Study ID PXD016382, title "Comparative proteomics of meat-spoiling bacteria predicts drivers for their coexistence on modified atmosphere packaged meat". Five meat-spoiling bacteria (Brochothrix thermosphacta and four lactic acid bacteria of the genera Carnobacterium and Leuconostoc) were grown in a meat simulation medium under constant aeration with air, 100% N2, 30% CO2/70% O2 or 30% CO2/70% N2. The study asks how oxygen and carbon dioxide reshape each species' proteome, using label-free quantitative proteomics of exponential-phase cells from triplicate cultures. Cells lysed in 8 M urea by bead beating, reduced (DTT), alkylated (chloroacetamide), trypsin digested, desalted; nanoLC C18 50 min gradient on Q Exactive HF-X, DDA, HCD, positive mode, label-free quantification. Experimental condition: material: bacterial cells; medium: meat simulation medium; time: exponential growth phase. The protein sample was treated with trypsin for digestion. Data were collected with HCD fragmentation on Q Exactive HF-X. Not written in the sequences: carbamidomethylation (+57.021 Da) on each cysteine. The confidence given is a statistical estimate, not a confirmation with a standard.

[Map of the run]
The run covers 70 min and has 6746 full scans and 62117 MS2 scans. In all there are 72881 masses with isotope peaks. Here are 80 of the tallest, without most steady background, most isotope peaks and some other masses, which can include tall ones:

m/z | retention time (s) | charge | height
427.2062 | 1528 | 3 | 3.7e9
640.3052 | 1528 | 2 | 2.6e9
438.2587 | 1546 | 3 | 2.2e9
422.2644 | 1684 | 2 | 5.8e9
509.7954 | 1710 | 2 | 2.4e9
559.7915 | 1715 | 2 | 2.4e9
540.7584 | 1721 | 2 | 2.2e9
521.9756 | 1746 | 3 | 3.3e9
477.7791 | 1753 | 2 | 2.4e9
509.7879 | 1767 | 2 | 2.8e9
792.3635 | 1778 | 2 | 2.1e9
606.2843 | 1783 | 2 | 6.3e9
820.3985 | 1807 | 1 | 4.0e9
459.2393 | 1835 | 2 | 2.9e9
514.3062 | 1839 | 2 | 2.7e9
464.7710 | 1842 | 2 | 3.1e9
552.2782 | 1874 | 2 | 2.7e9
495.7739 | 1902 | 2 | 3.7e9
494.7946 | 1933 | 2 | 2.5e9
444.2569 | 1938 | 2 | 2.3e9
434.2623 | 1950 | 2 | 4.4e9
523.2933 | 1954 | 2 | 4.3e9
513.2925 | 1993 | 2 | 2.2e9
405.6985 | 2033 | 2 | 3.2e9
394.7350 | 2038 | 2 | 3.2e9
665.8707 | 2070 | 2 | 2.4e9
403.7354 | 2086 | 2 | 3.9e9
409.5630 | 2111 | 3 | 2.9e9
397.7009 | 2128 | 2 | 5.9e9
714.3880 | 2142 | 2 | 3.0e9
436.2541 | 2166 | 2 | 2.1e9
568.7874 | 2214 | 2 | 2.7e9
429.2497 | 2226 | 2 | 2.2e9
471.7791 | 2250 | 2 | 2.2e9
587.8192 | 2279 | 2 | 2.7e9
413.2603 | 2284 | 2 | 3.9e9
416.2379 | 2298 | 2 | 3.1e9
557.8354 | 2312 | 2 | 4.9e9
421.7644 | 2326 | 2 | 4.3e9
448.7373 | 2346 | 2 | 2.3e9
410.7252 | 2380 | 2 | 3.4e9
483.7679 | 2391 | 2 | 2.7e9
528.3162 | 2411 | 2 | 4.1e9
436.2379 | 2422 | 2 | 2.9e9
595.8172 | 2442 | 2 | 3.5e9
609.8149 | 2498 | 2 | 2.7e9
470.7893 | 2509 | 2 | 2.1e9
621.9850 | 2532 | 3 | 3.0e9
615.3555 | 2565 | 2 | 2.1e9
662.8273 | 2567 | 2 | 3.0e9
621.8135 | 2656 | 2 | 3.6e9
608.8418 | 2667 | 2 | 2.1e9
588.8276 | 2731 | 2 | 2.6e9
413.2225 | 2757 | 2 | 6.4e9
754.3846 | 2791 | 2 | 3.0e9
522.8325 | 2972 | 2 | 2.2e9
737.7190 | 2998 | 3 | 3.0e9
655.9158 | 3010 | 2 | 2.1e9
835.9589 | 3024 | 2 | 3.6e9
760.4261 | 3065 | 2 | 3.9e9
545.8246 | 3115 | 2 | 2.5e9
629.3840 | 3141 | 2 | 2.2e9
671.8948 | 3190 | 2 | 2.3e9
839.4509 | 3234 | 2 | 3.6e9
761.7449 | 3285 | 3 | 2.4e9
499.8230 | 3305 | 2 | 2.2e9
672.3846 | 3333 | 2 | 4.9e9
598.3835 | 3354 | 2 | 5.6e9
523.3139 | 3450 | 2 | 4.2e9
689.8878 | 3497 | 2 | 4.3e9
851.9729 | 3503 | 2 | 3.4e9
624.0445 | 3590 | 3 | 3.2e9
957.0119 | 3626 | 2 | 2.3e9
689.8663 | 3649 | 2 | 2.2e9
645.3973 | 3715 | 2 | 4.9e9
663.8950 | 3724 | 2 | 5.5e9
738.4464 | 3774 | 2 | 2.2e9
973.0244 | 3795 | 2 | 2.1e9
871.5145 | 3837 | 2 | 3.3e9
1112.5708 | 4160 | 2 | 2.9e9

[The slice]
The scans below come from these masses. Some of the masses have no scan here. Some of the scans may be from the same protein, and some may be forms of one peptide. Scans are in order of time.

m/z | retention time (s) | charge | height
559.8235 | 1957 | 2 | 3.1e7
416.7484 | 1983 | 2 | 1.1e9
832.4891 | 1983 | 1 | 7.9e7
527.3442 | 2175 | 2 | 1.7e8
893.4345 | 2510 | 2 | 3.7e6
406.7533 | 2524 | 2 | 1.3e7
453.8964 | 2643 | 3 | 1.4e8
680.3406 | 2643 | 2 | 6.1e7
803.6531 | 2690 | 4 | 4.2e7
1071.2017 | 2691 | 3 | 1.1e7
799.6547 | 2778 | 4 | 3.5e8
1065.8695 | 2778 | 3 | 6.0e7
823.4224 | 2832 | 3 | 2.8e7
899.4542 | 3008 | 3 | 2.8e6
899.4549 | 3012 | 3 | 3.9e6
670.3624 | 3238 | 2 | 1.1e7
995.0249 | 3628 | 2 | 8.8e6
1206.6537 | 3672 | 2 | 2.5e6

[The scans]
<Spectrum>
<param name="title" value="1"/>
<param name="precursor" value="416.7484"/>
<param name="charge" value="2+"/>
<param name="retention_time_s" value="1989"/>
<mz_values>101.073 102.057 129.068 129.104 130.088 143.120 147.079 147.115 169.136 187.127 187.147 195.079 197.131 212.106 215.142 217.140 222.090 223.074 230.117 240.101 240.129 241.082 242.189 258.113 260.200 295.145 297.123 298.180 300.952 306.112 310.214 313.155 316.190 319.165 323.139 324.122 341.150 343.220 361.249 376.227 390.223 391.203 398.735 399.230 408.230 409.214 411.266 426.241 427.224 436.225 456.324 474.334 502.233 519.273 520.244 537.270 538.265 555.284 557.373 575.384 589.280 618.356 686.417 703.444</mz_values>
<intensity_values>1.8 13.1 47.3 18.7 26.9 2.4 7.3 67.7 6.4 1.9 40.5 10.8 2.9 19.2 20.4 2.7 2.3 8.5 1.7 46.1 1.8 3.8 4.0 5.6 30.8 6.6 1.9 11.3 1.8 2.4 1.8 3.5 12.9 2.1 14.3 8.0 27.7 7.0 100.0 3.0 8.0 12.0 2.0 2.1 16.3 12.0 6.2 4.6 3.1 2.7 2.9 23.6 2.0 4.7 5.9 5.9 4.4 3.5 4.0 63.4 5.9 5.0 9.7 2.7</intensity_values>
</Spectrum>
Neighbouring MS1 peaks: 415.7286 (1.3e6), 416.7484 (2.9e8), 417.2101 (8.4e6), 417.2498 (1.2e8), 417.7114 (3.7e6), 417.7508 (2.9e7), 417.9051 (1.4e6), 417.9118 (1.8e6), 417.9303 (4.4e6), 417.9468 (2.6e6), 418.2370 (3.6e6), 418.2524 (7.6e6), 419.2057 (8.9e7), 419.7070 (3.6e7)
Peptide: EQTITIK, 98%
Fragment annotation:
immonium Q: 101.073
a1: 102.057
y1-18: 129.104
y1-17: 130.088
y1: 147.115
internal TI-28: 187.147
internal TI-18: 197.131
internal TI: 215.142
a2: 230.117
b2-18: 240.101
b2-17: 241.082
y2-18: 242.189
b2: 258.113
y2: 260.200
internal TIT-18: 298.180
internal TIT: 316.190
b3-18: 341.150
y6-18^2: 343.220
y3: 361.249
parent-17^2: 408.230
y4-18: 456.324
y4: 474.334
b5-18: 555.284
y5-18: 557.373
y5: 575.384
y6-17: 686.417
y6: 703.444

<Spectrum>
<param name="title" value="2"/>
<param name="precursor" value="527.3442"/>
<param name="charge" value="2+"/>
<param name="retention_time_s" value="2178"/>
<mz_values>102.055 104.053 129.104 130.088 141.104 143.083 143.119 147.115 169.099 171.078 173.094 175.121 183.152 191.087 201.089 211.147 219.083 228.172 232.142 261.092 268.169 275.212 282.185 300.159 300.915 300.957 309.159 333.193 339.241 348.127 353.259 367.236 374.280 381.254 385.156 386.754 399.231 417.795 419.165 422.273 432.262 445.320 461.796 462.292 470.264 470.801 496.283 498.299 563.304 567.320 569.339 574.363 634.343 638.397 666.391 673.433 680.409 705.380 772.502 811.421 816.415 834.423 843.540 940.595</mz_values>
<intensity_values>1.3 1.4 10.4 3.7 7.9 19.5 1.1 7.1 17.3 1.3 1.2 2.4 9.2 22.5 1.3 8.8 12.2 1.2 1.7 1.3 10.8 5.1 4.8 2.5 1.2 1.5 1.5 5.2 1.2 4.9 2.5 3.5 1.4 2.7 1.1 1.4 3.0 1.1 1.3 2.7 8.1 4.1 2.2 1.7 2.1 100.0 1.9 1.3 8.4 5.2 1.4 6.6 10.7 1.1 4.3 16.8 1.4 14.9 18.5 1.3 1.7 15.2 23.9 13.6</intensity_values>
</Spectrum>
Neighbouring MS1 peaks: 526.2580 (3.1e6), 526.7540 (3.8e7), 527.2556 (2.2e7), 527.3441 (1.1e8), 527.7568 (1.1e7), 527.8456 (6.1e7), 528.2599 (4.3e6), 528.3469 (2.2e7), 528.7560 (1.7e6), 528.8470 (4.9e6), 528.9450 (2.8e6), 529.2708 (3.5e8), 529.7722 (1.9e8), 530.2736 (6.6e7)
Peptide: IPAVVEAVKK, 99%
Fragment annotation:
immonium E: 102.055
y1-18: 129.104
y1-17: 130.088
internal PA-28: 141.104
y1: 147.115
internal PA: 169.099
internal EA-28: 173.094
a2: 183.152
internal EA: 201.089
b2: 211.147
internal VK: 228.172
internal PAV: 268.169
y2: 275.212
b3: 282.185
internal VEA: 300.159
a4: 353.259
internal PAVV: 367.236
y3: 374.280
b4: 381.254
y7^2: 386.754
internal AVVE: 399.231
y8^2: 422.273
y4: 445.320
y9-18^2: 461.796
y9-17^2: 462.292
y9^2: 470.801
internal PAVVE: 496.283
internal PAVVEA: 567.320
y5: 574.363
y6: 673.433
b7: 680.409
y7: 772.502
y8: 843.540
y9: 940.595
Further peaks fit a co-eluting peptide: SMEAAMVTGR [z=2] - y1 175.121, b2 219.083, y2 232.142, y3 333.193, b3 348.127, b4 419.165, y4 432.262, y5 563.304, y6 634.343, y7 705.380, y8 834.423

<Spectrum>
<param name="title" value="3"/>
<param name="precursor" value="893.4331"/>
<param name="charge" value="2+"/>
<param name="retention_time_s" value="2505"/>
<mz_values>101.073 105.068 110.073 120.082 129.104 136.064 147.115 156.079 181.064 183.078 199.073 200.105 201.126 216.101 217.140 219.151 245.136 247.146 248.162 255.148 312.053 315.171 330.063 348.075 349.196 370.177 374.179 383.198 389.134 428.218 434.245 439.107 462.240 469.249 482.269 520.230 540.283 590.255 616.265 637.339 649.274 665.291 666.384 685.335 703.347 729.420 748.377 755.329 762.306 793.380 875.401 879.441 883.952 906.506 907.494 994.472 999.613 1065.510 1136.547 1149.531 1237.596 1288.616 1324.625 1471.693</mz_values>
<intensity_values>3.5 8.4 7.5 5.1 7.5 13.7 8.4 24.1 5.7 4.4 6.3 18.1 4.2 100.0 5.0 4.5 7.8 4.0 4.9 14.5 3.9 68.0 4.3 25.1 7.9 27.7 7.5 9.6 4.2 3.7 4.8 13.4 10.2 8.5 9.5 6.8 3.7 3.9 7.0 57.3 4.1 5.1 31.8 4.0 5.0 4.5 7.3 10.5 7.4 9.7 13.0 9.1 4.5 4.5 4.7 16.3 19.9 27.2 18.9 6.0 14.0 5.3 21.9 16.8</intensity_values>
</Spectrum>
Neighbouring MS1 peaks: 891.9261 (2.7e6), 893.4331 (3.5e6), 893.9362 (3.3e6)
Peptide: SQVFSTAADNQPAVDVH, 99%
Fragment annotation:
immonium Q: 101.073
immonium H: 110.073
immonium F: 120.082
y1: 156.079
b2-17: 199.073
b2: 216.101
internal VF-28: 219.151
internal VF: 247.146
y2: 255.148
b3: 315.171
y3: 370.177
internal PAVD: 383.198
a4: 434.245
b4: 462.240
y4: 469.249
internal PAVDV: 482.269
y5: 540.283
y6: 637.339
b7-18: 703.347
y7-17: 748.377
y8: 879.441
y9: 994.472
y10: 1065.510
y11: 1136.547
b11: 1149.531
y12: 1237.596
y13: 1324.625
y14: 1471.693

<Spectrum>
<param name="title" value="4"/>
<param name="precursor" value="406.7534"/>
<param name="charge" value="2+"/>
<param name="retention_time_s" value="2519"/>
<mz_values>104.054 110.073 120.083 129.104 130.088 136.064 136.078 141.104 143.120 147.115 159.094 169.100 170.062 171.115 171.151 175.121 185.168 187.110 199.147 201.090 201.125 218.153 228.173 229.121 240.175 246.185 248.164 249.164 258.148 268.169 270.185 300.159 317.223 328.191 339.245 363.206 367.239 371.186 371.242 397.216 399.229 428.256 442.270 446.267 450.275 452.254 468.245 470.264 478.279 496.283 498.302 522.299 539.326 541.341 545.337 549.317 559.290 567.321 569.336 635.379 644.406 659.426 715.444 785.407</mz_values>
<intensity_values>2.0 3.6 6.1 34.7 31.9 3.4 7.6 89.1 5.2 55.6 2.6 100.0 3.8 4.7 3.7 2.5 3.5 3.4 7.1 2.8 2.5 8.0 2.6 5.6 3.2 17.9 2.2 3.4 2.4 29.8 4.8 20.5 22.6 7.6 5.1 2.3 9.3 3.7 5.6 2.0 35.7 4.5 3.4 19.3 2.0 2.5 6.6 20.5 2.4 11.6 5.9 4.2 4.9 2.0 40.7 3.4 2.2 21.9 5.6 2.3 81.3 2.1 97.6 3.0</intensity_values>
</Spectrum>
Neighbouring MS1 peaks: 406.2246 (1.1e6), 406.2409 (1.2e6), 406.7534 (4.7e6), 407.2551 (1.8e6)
Peptide: PAVVEAVK, 99%
Fragment annotation:
y1-18: 129.104
y1-17: 130.088
a2: 141.104
internal AV-28: 143.120
y1: 147.115
b2: 169.100
internal AV: 171.115
internal VV-28: 171.151
internal VV: 199.147
internal EA: 201.090
internal VE-28: 201.125
y2-18: 228.173
internal VE: 229.121
a3: 240.175
y2: 246.185
b3: 268.169
internal AVV: 270.185
internal VEA: 300.159
y3: 317.223
internal VVE: 328.191
a4: 339.245
b4: 367.239
internal AVVE: 399.229
y4-18: 428.256
y4: 446.267
b5: 496.283
a6: 539.326
y5: 545.337
b6: 567.321
y6: 644.406
y7: 715.444

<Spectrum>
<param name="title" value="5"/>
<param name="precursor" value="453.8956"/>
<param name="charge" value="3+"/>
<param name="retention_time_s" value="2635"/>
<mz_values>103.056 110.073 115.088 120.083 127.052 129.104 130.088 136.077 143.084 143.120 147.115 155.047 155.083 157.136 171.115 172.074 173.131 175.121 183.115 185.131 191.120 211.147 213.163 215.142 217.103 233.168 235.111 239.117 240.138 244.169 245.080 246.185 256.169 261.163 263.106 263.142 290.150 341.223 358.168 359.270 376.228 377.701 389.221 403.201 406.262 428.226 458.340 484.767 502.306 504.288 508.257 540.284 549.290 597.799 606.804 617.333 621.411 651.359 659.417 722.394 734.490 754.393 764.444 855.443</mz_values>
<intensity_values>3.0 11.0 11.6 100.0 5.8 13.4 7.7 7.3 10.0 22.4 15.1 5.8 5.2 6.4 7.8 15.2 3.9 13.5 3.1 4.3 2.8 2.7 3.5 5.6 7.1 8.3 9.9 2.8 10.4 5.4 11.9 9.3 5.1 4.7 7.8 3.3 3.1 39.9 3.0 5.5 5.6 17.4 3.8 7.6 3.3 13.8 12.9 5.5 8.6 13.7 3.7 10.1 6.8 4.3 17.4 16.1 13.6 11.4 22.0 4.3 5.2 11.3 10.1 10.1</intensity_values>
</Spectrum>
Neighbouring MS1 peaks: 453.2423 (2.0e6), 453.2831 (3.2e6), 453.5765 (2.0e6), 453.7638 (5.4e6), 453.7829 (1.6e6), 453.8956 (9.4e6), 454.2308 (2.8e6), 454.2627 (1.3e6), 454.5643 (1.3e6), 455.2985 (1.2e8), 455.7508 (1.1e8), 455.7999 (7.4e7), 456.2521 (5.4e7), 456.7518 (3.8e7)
Peptide: FDELTHDLVDR, 99%
Fragment annotation:
immonium H: 110.073
immonium F: 120.083
y1: 175.121
internal LV: 213.163
internal LT: 215.142
a2: 235.111
internal TH: 239.117
internal DE: 245.080
b2: 263.106
y2: 290.150
internal DEL: 358.168
y6^2: 377.701
y3: 389.221
y7^2: 428.226
y8^2: 484.767
y4: 502.306
y9-18^2: 540.284
y9^2: 549.290
y10-18^2: 597.799
y10^2: 606.804
y5: 617.333
y6: 754.393
y7: 855.443
Further peaks fit a co-eluting peptide: AALFYPPK [z=2] - b2 143.084, y1 147.115, y2 244.169, b3 256.169, y3 341.223, y4 504.288, y5 651.359, y6 764.444

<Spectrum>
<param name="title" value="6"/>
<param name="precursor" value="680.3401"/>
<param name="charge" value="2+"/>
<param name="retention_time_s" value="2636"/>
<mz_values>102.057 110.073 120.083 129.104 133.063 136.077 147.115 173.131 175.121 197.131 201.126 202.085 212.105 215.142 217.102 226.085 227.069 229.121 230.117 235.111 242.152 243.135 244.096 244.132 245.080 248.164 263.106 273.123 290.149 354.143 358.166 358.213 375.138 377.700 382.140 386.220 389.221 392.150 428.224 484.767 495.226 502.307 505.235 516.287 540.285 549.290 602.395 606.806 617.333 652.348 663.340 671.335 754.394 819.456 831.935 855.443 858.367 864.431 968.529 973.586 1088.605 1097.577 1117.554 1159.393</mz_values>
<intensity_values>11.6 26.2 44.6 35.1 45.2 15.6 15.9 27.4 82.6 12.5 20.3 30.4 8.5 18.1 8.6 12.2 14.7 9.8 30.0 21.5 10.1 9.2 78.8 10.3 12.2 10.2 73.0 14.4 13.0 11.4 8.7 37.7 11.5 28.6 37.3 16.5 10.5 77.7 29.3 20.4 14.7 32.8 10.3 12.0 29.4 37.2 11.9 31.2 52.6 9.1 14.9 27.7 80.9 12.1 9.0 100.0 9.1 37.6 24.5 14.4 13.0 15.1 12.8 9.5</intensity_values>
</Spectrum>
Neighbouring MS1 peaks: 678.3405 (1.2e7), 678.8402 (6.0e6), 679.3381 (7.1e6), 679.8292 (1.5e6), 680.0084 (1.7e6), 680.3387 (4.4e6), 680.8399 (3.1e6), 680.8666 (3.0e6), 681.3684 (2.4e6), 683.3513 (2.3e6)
The same neutral mass as scan 5, at another charge and at about the same time. The peaks in common include scan 5's y5, y6, y6^2, y7, y7^2, y8^2, y9^2 and y10^2.
Peptide: FDELTHDLVDR, 99%
Fragment annotation:
immonium E: 102.057
immonium H: 110.073
immonium F: 120.083
y1: 175.121
internal LT-18: 197.131
internal DL-28: 201.126
internal LT: 215.142
internal DE-18: 227.069
internal DL: 229.121
a2: 235.111
internal EL: 243.135
internal DE: 245.080
b2: 263.106
y2-17: 273.123
y2: 290.149
internal THD: 354.143
internal DEL: 358.166
y6^2: 377.700
y3: 389.221
b3: 392.150
y7^2: 428.224
y8^2: 484.767
y4: 502.307
b4: 505.235
y9-18^2: 540.285
y9^2: 549.290
y10^2: 606.806
y5: 617.333
parent-18^2: 671.335
y6: 754.394
y7: 855.443
b7: 858.367
y8: 968.529
y9: 1097.577

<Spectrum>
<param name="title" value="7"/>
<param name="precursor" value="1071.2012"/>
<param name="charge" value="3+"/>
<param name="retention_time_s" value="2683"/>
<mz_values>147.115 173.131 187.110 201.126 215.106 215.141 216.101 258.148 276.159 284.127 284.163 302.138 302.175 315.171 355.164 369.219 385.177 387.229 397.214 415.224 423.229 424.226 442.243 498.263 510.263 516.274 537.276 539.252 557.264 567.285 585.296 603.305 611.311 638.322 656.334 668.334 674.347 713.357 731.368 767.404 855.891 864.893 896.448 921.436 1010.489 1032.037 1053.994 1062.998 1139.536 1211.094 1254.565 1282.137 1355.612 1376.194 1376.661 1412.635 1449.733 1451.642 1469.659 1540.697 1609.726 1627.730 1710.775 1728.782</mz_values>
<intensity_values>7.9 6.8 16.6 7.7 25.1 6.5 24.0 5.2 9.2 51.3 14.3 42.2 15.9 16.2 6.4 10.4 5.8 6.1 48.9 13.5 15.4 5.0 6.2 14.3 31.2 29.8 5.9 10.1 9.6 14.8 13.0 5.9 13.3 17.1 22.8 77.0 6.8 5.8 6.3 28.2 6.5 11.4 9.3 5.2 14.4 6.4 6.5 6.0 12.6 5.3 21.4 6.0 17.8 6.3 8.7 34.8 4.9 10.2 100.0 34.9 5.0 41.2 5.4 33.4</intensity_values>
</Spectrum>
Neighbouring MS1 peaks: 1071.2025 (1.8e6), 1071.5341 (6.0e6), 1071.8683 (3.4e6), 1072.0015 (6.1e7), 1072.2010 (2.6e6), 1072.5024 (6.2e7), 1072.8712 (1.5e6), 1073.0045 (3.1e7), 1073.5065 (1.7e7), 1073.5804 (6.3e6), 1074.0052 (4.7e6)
Peptide: unknown

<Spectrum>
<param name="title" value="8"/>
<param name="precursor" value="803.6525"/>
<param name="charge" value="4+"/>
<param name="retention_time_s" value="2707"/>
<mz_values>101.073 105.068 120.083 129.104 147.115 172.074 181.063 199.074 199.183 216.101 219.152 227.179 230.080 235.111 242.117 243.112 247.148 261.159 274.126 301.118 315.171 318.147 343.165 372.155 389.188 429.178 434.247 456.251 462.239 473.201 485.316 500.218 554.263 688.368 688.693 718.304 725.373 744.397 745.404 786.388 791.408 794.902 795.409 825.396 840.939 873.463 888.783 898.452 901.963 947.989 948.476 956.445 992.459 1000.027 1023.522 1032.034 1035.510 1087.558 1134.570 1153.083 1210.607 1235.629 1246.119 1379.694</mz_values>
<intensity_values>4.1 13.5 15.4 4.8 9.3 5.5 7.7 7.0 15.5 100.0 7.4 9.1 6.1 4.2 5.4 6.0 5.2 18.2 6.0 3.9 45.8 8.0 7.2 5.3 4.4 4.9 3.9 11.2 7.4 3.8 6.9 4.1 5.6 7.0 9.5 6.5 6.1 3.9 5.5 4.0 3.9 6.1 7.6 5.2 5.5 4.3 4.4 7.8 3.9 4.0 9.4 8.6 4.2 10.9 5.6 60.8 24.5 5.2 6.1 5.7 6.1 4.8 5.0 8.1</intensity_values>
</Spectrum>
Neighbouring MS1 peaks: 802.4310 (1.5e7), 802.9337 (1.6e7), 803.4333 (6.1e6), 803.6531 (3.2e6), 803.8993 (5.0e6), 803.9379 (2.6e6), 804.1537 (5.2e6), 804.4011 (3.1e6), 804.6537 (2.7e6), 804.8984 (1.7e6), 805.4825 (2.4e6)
Against scan 3, the neutral mass is about 1425.73 Da heavier. Shared peaks include scan 3's b2, b3 and b4.
Peptide: SQVFSTAADNQPAVDVHVLQGERPM(ox)AADNK, 90%
Fragment annotation:
immonium Q: 101.073
immonium F: 120.083
y1-18: 129.104
y1: 147.115
b2-17: 199.074
b2: 216.101
internal VF-28: 219.152
internal DN: 230.080
internal FS: 235.111
internal NQ: 243.112
internal VF: 247.148
y2: 261.159
internal ADN: 301.118
b3: 315.171
internal AADN: 372.155
internal ADNQ: 429.178
a4: 434.247
b4: 462.239
y14^2: 791.408
y15^2: 840.939
y16^2: 898.452
y17^2: 947.989
y19-17^2: 1023.522
y19^2: 1032.034
y20-17^2: 1087.558
y21^2: 1153.083
y22^2: 1210.607
y23^2: 1246.119

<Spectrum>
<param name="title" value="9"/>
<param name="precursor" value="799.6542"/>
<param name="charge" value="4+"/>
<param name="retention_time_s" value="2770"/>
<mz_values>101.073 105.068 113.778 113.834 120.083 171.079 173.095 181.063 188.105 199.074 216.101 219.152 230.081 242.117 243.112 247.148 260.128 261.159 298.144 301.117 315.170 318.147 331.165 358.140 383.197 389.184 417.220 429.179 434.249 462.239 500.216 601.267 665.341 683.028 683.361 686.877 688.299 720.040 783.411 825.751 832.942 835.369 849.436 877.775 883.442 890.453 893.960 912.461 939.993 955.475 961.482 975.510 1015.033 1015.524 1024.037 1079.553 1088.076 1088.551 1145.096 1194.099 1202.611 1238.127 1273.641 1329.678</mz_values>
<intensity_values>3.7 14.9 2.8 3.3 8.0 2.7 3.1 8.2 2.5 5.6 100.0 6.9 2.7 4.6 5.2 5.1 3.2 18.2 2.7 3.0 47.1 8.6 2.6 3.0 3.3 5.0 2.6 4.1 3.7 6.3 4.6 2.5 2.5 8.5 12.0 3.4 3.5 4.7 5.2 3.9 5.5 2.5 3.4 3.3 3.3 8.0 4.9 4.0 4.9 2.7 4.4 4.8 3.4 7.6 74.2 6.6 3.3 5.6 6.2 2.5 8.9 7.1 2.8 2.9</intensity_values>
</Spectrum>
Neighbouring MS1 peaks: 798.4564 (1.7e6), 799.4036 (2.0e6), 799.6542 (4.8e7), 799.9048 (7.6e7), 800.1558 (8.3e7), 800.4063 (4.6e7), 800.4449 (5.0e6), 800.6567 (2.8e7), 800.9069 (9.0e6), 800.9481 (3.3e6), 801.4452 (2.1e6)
Relative to scan 8, the neutral mass is about 15.99 Da lighter. Shared peaks include that scan's b2, b3, b4 and y2. Moved by the same mass, divided by the ion's charge: that scan's y14^2 to 783.411, y15^2 to 832.942, y16^2 to 890.453, y17^2 to 939.993, y19^2 to 1024.037.
Peptide: SQVFSTAADNQPAVDVHVLQGERPMAADNK, 99%
Fragment annotation:
immonium Q: 101.073
immonium F: 120.083
internal TA: 173.095
a2: 188.105
b2-17: 199.074
b2: 216.101
internal VF-28: 219.152
internal DN: 230.081
internal STA-18: 242.117
internal NQ: 243.112
internal VF: 247.148
internal STA: 260.128
y2: 261.159
b3-17: 298.144
internal ADN: 301.117
b3: 315.170
internal STAA: 331.165
internal DNQ: 358.140
internal PAVD: 383.197
internal ADNQ: 429.179
a4: 434.249
b4: 462.239
y12^2: 665.341
y19^3: 683.028
y19^3+i: 683.361
y14^2: 783.411
y23^3: 825.751
y15^2: 832.942
y24^3: 849.436
y16^2: 890.453
y17^2: 939.993
y18^2: 975.510
y19-18^2: 1015.033
y19-17^2: 1015.524
y19^2: 1024.037
y20-17^2: 1079.553
y20^2: 1088.076
y21^2: 1145.096
y22-17^2: 1194.099
y22^2: 1202.611
y23^2: 1238.127
y24^2: 1273.641
y12: 1329.678

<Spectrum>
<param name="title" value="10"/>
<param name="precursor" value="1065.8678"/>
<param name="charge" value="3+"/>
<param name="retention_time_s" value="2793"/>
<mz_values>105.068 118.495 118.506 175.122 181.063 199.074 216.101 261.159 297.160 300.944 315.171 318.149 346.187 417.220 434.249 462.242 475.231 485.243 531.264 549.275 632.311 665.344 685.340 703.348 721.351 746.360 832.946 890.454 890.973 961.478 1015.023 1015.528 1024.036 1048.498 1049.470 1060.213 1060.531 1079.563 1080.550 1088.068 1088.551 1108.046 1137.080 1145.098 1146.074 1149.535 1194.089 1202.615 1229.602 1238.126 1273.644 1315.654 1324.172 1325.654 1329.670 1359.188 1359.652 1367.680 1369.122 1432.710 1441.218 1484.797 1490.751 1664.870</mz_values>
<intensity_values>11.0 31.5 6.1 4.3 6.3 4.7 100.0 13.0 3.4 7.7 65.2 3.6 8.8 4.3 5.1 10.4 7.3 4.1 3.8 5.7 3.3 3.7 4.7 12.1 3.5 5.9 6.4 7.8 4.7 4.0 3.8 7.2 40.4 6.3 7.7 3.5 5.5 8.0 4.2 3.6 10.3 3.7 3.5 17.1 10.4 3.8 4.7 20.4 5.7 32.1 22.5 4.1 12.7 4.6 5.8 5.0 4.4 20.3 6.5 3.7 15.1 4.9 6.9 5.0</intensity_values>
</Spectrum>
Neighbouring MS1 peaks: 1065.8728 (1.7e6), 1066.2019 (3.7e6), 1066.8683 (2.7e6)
The same neutral mass as scan 9, in a different charge state and at about the same time. The peaks in common include that scan's y15^2, y16^2, y19^2, y20^2, y21^2, y22^2, y23^2 and y24^2.
Peptide: SQVFSTAADNQPAVDVHVLQGERPMAADNK, 90%
Fragment annotation:
b2-17: 199.074
b2: 216.101
y2: 261.159
b3-18: 297.160
b3: 315.171
a4: 434.249
b4: 462.242
b5-18: 531.264
b5: 549.275
b6-18: 632.311
y12^2: 665.344
b7-18: 703.348
b7: 721.351
y7: 746.360
y15^2: 832.946
y16^2: 890.454
y19-18^2: 1015.023
y19-17^2: 1015.528
y19^2: 1024.036
y20-17^2: 1079.563
y20^2: 1088.068
y21^2: 1145.098
b11: 1149.535
y22-17^2: 1194.089
y22^2: 1202.615
y23-17^2: 1229.602
y23^2: 1238.126
y24^2: 1273.644
y25-17^2: 1315.654
y25^2: 1324.172
y12: 1329.670
y26-17^2: 1359.188
y26^2: 1367.680
y27-17^2: 1432.710
y27^2: 1441.218
y28^2: 1490.751
y15: 1664.870

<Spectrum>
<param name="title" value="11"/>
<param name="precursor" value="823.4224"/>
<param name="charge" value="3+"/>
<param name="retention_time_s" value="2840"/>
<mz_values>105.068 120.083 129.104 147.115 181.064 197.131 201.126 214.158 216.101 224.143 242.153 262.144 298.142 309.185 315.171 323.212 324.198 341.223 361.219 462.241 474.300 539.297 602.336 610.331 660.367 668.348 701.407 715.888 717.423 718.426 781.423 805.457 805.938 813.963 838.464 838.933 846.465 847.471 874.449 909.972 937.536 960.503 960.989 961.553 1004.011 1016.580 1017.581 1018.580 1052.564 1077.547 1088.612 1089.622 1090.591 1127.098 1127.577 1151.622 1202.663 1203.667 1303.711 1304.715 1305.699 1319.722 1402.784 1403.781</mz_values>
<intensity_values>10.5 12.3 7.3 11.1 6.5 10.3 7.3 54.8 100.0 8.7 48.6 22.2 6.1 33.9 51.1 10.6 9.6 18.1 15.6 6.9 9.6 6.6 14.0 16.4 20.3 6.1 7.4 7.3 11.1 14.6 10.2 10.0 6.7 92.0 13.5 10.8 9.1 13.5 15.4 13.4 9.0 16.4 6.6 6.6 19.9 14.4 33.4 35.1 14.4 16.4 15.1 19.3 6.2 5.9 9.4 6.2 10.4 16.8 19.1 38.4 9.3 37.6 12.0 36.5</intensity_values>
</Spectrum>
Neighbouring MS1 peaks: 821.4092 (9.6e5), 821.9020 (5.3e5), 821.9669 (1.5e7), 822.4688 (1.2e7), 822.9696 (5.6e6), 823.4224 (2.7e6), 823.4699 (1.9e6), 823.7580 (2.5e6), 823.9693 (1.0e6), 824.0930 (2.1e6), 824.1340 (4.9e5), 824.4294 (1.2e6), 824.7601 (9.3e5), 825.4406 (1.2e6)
Against scan 3, the neutral mass is about 682.39 Da heavier. Recurring here: that scan's b2, b3 and b4. Shifted by that mass: scan 3's y1 to 838.464 (y7 here), y2 to 937.536 (y8 here), y3 to 1052.564 (y9 here), y6 to 1319.722 (y12 here).
Peptide: SQVFSTAADNQPAVDVHVLQGER, 99%
Fragment annotation:
immonium F: 120.083
b2: 216.101
b3-17: 298.142
b3: 315.171
internal VLQ: 341.223
b4: 462.241
y5: 602.336
y12^2: 660.367
y6: 701.407
y13-17^2: 715.888
y14^2: 781.423
y7: 838.464
y15^2: 838.933
y16^2: 874.449
y17^2: 909.972
y8: 937.536
y18^2: 960.503
y19^2: 1004.011
y9: 1052.564
y20^2: 1077.547
y12: 1319.722

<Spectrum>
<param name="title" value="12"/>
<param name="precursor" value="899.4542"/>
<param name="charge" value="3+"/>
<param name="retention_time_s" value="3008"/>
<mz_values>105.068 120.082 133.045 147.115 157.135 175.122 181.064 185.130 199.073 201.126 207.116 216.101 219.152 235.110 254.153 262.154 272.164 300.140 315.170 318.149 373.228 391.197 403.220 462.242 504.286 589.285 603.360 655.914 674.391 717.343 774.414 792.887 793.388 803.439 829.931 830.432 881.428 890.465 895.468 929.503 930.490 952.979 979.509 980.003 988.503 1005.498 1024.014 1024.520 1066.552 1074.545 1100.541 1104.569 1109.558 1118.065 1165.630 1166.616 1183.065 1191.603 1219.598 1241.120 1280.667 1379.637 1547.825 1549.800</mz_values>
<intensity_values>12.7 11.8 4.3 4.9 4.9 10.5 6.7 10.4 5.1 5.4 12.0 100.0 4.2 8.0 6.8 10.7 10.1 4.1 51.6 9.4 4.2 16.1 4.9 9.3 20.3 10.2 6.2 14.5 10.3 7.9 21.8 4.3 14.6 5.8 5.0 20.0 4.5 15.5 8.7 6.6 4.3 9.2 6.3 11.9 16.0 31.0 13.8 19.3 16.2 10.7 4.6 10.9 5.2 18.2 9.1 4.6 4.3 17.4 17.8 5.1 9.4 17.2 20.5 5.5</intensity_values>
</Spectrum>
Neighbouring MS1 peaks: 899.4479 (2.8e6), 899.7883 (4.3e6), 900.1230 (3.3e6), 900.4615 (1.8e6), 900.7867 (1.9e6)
Relative to scan 11, the neutral mass is about 228.10 Da heavier. Recurring here: that scan's b2, b3 and b4. Moved by the same mass: that scan's y5 to 830.432 (y7 here), y6 to 929.503 (y8 here), y7 to 1066.552 (y9 here), y8 to 1165.630 (y10 here), y9 to 1280.667 (y11 here).
Peptide: SQVFSTAADNQPAVDVHVLQGERPM, 99%
Fragment annotation:
immonium F: 120.082
b2-17: 199.073
internal FS-28: 207.116
b2: 216.101
internal FS: 235.110
b3: 315.170
y3: 403.220
b4: 462.242
y5: 589.285
y6: 717.343
y14^2: 774.414
y15-17^2: 829.931
y7: 830.432
y16^2: 895.468
y8: 929.503
y17^2: 952.979
y18^2: 988.503
y19^2: 1024.014
y19^2+i: 1024.520
y9: 1066.552
y20^2: 1074.545
y21-17^2: 1109.558
y21^2: 1118.065
y10: 1165.630
y22^2: 1191.603
y23^2: 1241.120
y11: 1280.667
y14: 1547.825

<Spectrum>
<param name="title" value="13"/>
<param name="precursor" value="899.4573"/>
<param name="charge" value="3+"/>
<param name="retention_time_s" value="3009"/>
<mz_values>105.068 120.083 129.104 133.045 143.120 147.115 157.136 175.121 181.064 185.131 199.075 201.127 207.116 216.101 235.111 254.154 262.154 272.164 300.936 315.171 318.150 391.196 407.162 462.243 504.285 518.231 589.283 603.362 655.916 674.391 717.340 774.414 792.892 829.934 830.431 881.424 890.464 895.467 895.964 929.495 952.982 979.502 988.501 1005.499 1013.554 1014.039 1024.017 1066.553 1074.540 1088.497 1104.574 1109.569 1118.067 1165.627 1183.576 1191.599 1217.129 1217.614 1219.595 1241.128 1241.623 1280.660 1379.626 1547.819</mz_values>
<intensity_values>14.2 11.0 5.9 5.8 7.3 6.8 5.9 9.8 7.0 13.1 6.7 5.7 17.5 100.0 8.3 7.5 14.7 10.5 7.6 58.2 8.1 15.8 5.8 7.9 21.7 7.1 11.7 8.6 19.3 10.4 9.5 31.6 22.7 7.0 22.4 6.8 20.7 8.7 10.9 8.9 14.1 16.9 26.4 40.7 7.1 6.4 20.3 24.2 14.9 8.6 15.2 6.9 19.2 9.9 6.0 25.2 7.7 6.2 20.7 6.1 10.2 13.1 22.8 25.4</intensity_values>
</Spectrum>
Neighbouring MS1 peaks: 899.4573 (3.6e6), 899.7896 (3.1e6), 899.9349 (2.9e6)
Same precursor as scan 12 and at about the same time. Recurring here: scan 12's y16^2, y17^2, y18^2, y19^2, y20^2, y21^2, y22^2 and y23^2.
Peptide: SQVFSTAADNQPAVDVHVLQGERPM, 99%
Fragment annotation:
immonium F: 120.083
b2-17: 199.075
internal FS-28: 207.116
b2: 216.101
internal FS: 235.111
b3: 315.171
b4: 462.243
y5: 589.283
y6: 717.340
y14^2: 774.414
y15-17^2: 829.934
y7: 830.431
y16^2: 895.467
y16^2+i: 895.964
y8: 929.495
y17^2: 952.982
y18-18^2: 979.502
y18^2: 988.501
y19^2: 1024.017
y9: 1066.553
y20^2: 1074.540
y21^2: 1118.067
y10: 1165.627
y22^2: 1191.599
y23^2: 1241.128
y23^2+i: 1241.623
y11: 1280.660
y14: 1547.819

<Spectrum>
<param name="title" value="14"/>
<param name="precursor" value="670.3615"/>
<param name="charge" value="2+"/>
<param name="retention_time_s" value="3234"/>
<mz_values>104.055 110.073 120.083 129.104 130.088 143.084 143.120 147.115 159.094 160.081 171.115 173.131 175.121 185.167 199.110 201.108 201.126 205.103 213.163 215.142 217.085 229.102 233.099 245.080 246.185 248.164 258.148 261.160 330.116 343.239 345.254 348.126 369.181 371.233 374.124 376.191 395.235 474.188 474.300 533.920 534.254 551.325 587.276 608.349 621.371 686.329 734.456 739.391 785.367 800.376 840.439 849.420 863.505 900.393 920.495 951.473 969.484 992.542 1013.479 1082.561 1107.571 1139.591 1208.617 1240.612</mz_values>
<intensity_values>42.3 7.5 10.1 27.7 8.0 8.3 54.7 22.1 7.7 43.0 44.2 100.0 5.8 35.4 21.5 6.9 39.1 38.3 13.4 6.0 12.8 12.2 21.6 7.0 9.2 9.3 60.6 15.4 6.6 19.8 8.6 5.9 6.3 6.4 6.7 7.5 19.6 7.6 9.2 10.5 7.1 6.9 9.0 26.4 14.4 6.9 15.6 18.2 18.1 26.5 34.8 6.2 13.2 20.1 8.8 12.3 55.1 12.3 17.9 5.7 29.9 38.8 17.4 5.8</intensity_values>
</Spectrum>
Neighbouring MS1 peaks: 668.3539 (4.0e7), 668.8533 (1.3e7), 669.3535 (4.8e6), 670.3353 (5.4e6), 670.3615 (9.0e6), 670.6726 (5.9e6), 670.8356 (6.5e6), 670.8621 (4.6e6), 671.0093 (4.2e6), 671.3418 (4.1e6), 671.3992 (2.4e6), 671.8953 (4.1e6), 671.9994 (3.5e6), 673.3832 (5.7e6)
Peptide: SLGIETMGGVFTK, 99%
Fragment annotation:
immonium M: 104.055
immonium F: 120.083
y1-18: 129.104
y1-17: 130.088
internal LG-28: 143.120
y1: 147.115
internal LG: 171.115
a2: 173.131
b2: 201.126
internal TM-28: 205.103
internal TM: 233.099
y2: 248.164
b3: 258.148
a4: 343.239
b4: 371.233
y3: 395.235
y5: 551.325
y6: 608.349
y7: 739.391
y8: 840.439
y9-18: 951.473
y9: 969.484
y10: 1082.561
y11: 1139.591

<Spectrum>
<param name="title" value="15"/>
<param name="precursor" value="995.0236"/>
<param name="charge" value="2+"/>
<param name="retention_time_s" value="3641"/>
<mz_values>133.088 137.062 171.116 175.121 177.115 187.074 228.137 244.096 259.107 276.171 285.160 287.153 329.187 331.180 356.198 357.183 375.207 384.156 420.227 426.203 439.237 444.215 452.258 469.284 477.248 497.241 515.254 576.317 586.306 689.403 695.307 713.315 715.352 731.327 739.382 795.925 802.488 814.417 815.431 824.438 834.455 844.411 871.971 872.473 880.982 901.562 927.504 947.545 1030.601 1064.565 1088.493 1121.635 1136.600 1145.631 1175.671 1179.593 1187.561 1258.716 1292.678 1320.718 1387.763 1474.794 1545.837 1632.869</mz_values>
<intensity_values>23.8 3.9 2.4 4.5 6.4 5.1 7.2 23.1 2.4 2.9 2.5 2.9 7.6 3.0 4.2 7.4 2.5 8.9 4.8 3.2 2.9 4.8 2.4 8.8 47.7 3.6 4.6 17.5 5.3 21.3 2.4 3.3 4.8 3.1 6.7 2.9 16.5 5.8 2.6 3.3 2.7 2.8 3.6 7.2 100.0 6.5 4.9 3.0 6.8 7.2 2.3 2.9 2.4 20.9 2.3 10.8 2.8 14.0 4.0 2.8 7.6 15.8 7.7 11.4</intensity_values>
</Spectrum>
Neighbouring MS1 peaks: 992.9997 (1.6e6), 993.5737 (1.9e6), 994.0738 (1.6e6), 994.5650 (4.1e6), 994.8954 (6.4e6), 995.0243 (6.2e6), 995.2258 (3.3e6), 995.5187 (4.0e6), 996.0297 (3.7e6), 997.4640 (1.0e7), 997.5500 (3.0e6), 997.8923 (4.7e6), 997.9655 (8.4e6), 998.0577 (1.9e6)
Peptide: DAGLSASEIDEVILVGGSTR, 99%
Fragment annotation:
internal GL: 171.116
y1: 175.121
b2: 187.074
b3: 244.096
y2: 276.171
a4: 329.187
b4: 357.183
y4: 420.227
b5-18: 426.203
b5: 444.215
y5: 477.248
b6-18: 497.241
b6: 515.254
y6: 576.317
y7: 689.403
b8-18: 713.315
b8: 731.327
y8: 802.488
b9: 844.411
y9: 901.562
y10: 1030.601
b11: 1088.493
y11: 1145.631
b12: 1187.561
y12: 1258.716
y13: 1387.763
y14: 1474.794
y15: 1545.837
y16: 1632.869

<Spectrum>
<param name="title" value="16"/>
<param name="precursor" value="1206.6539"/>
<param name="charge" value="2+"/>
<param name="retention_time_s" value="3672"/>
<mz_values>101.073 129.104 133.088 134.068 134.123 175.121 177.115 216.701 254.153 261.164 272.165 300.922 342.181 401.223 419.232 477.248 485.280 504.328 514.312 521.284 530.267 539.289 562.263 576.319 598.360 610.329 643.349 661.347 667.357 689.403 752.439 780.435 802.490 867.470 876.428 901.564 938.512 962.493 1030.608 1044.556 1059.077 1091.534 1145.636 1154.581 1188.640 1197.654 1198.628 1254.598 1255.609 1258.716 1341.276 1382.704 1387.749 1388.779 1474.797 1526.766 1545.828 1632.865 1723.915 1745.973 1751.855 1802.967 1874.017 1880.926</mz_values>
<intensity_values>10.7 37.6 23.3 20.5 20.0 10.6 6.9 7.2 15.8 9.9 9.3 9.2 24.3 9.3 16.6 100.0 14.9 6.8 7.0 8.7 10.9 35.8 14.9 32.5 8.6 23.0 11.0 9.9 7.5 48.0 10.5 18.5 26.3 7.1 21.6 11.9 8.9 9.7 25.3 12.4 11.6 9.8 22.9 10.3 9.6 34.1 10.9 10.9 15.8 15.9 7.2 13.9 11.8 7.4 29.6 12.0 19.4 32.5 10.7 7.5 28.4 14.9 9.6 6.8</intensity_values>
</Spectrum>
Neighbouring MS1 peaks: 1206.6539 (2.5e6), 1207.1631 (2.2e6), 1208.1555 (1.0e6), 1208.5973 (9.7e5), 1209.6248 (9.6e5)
Against scan 15, this peptide measures about 423.26 Da heavier. The peaks in common include scan 15's y9, y10, y11, y12, y13, y14, y15 and y16. Shifted by that mass: scan 15's b2 to 610.329 (b6 here), b3 to 667.357 (b7 here), b4 to 780.435 (b8 here), b5 to 867.470 (b9 here), b6 to 938.512 (b10 here).
Peptide: (pyro)-QALKDAGLSASEIDEVILVGGSTR, 99%
Fragment annotation:
immonium Q: 101.073
y1: 175.121
internal LSA-18: 254.153
internal LSA: 272.165
y5: 477.248
b5-18: 521.284
b5: 539.289
y6: 576.319
b6: 610.329
b7: 667.357
y7: 689.403
a8: 752.439
b8: 780.435
y8: 802.490
b9: 867.470
y9: 901.564
b10: 938.512
y10: 1030.608
y21^2: 1059.077
y11: 1145.636
b12: 1154.581
parent-18^2: 1197.654
y12: 1258.716
b14: 1382.704
y13: 1387.749
y14: 1474.797
y15: 1545.828
y16: 1632.865
b17: 1723.915
y17: 1745.973
y18: 1802.967
y19: 1874.017

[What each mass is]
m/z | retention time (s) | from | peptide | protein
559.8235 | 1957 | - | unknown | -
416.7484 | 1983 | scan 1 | EQTITIK | dnaK
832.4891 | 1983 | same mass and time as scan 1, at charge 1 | EQTITIK | dnaK
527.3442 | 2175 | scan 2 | IPAVVEAVKK | dnaK
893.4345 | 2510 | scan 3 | SQVFSTAADNQPAVDVH | dnaK
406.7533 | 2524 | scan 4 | PAVVEAVK | dnaK
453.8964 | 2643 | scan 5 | FDELTHDLVDR | dnaK
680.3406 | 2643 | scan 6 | FDELTHDLVDR | dnaK
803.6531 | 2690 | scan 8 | SQVFSTAADNQPAVDVHVLQGERPM(ox)AADNK | dnaK
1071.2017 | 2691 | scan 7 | unknown | -
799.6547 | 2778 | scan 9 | SQVFSTAADNQPAVDVHVLQGERPMAADNK | dnaK
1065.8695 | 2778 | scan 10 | SQVFSTAADNQPAVDVHVLQGERPMAADNK | dnaK
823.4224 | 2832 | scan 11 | SQVFSTAADNQPAVDVHVLQGER | dnaK
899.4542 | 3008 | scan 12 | SQVFSTAADNQPAVDVHVLQGERPM | dnaK
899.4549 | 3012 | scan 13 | SQVFSTAADNQPAVDVHVLQGERPM | dnaK
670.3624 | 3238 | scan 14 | SLGIETMGGVFTK | dnaK
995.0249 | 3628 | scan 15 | DAGLSASEIDEVILVGGSTR | dnaK
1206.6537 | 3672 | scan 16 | (pyro)-QALKDAGLSASEIDEVILVGGSTR | dnaK

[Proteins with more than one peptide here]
- Scans 1, 2, 3, 4, 5, 6, 8, 9, 10, 11, 12, 13, 14, 15 and 16: 11 peptides of Chaperone protein DnaK (dnaK, A0A7Z8G4H6). These scans cover residues 276-286, 293-326, 369-381, 394-423 and 467-473 of its 608 residues.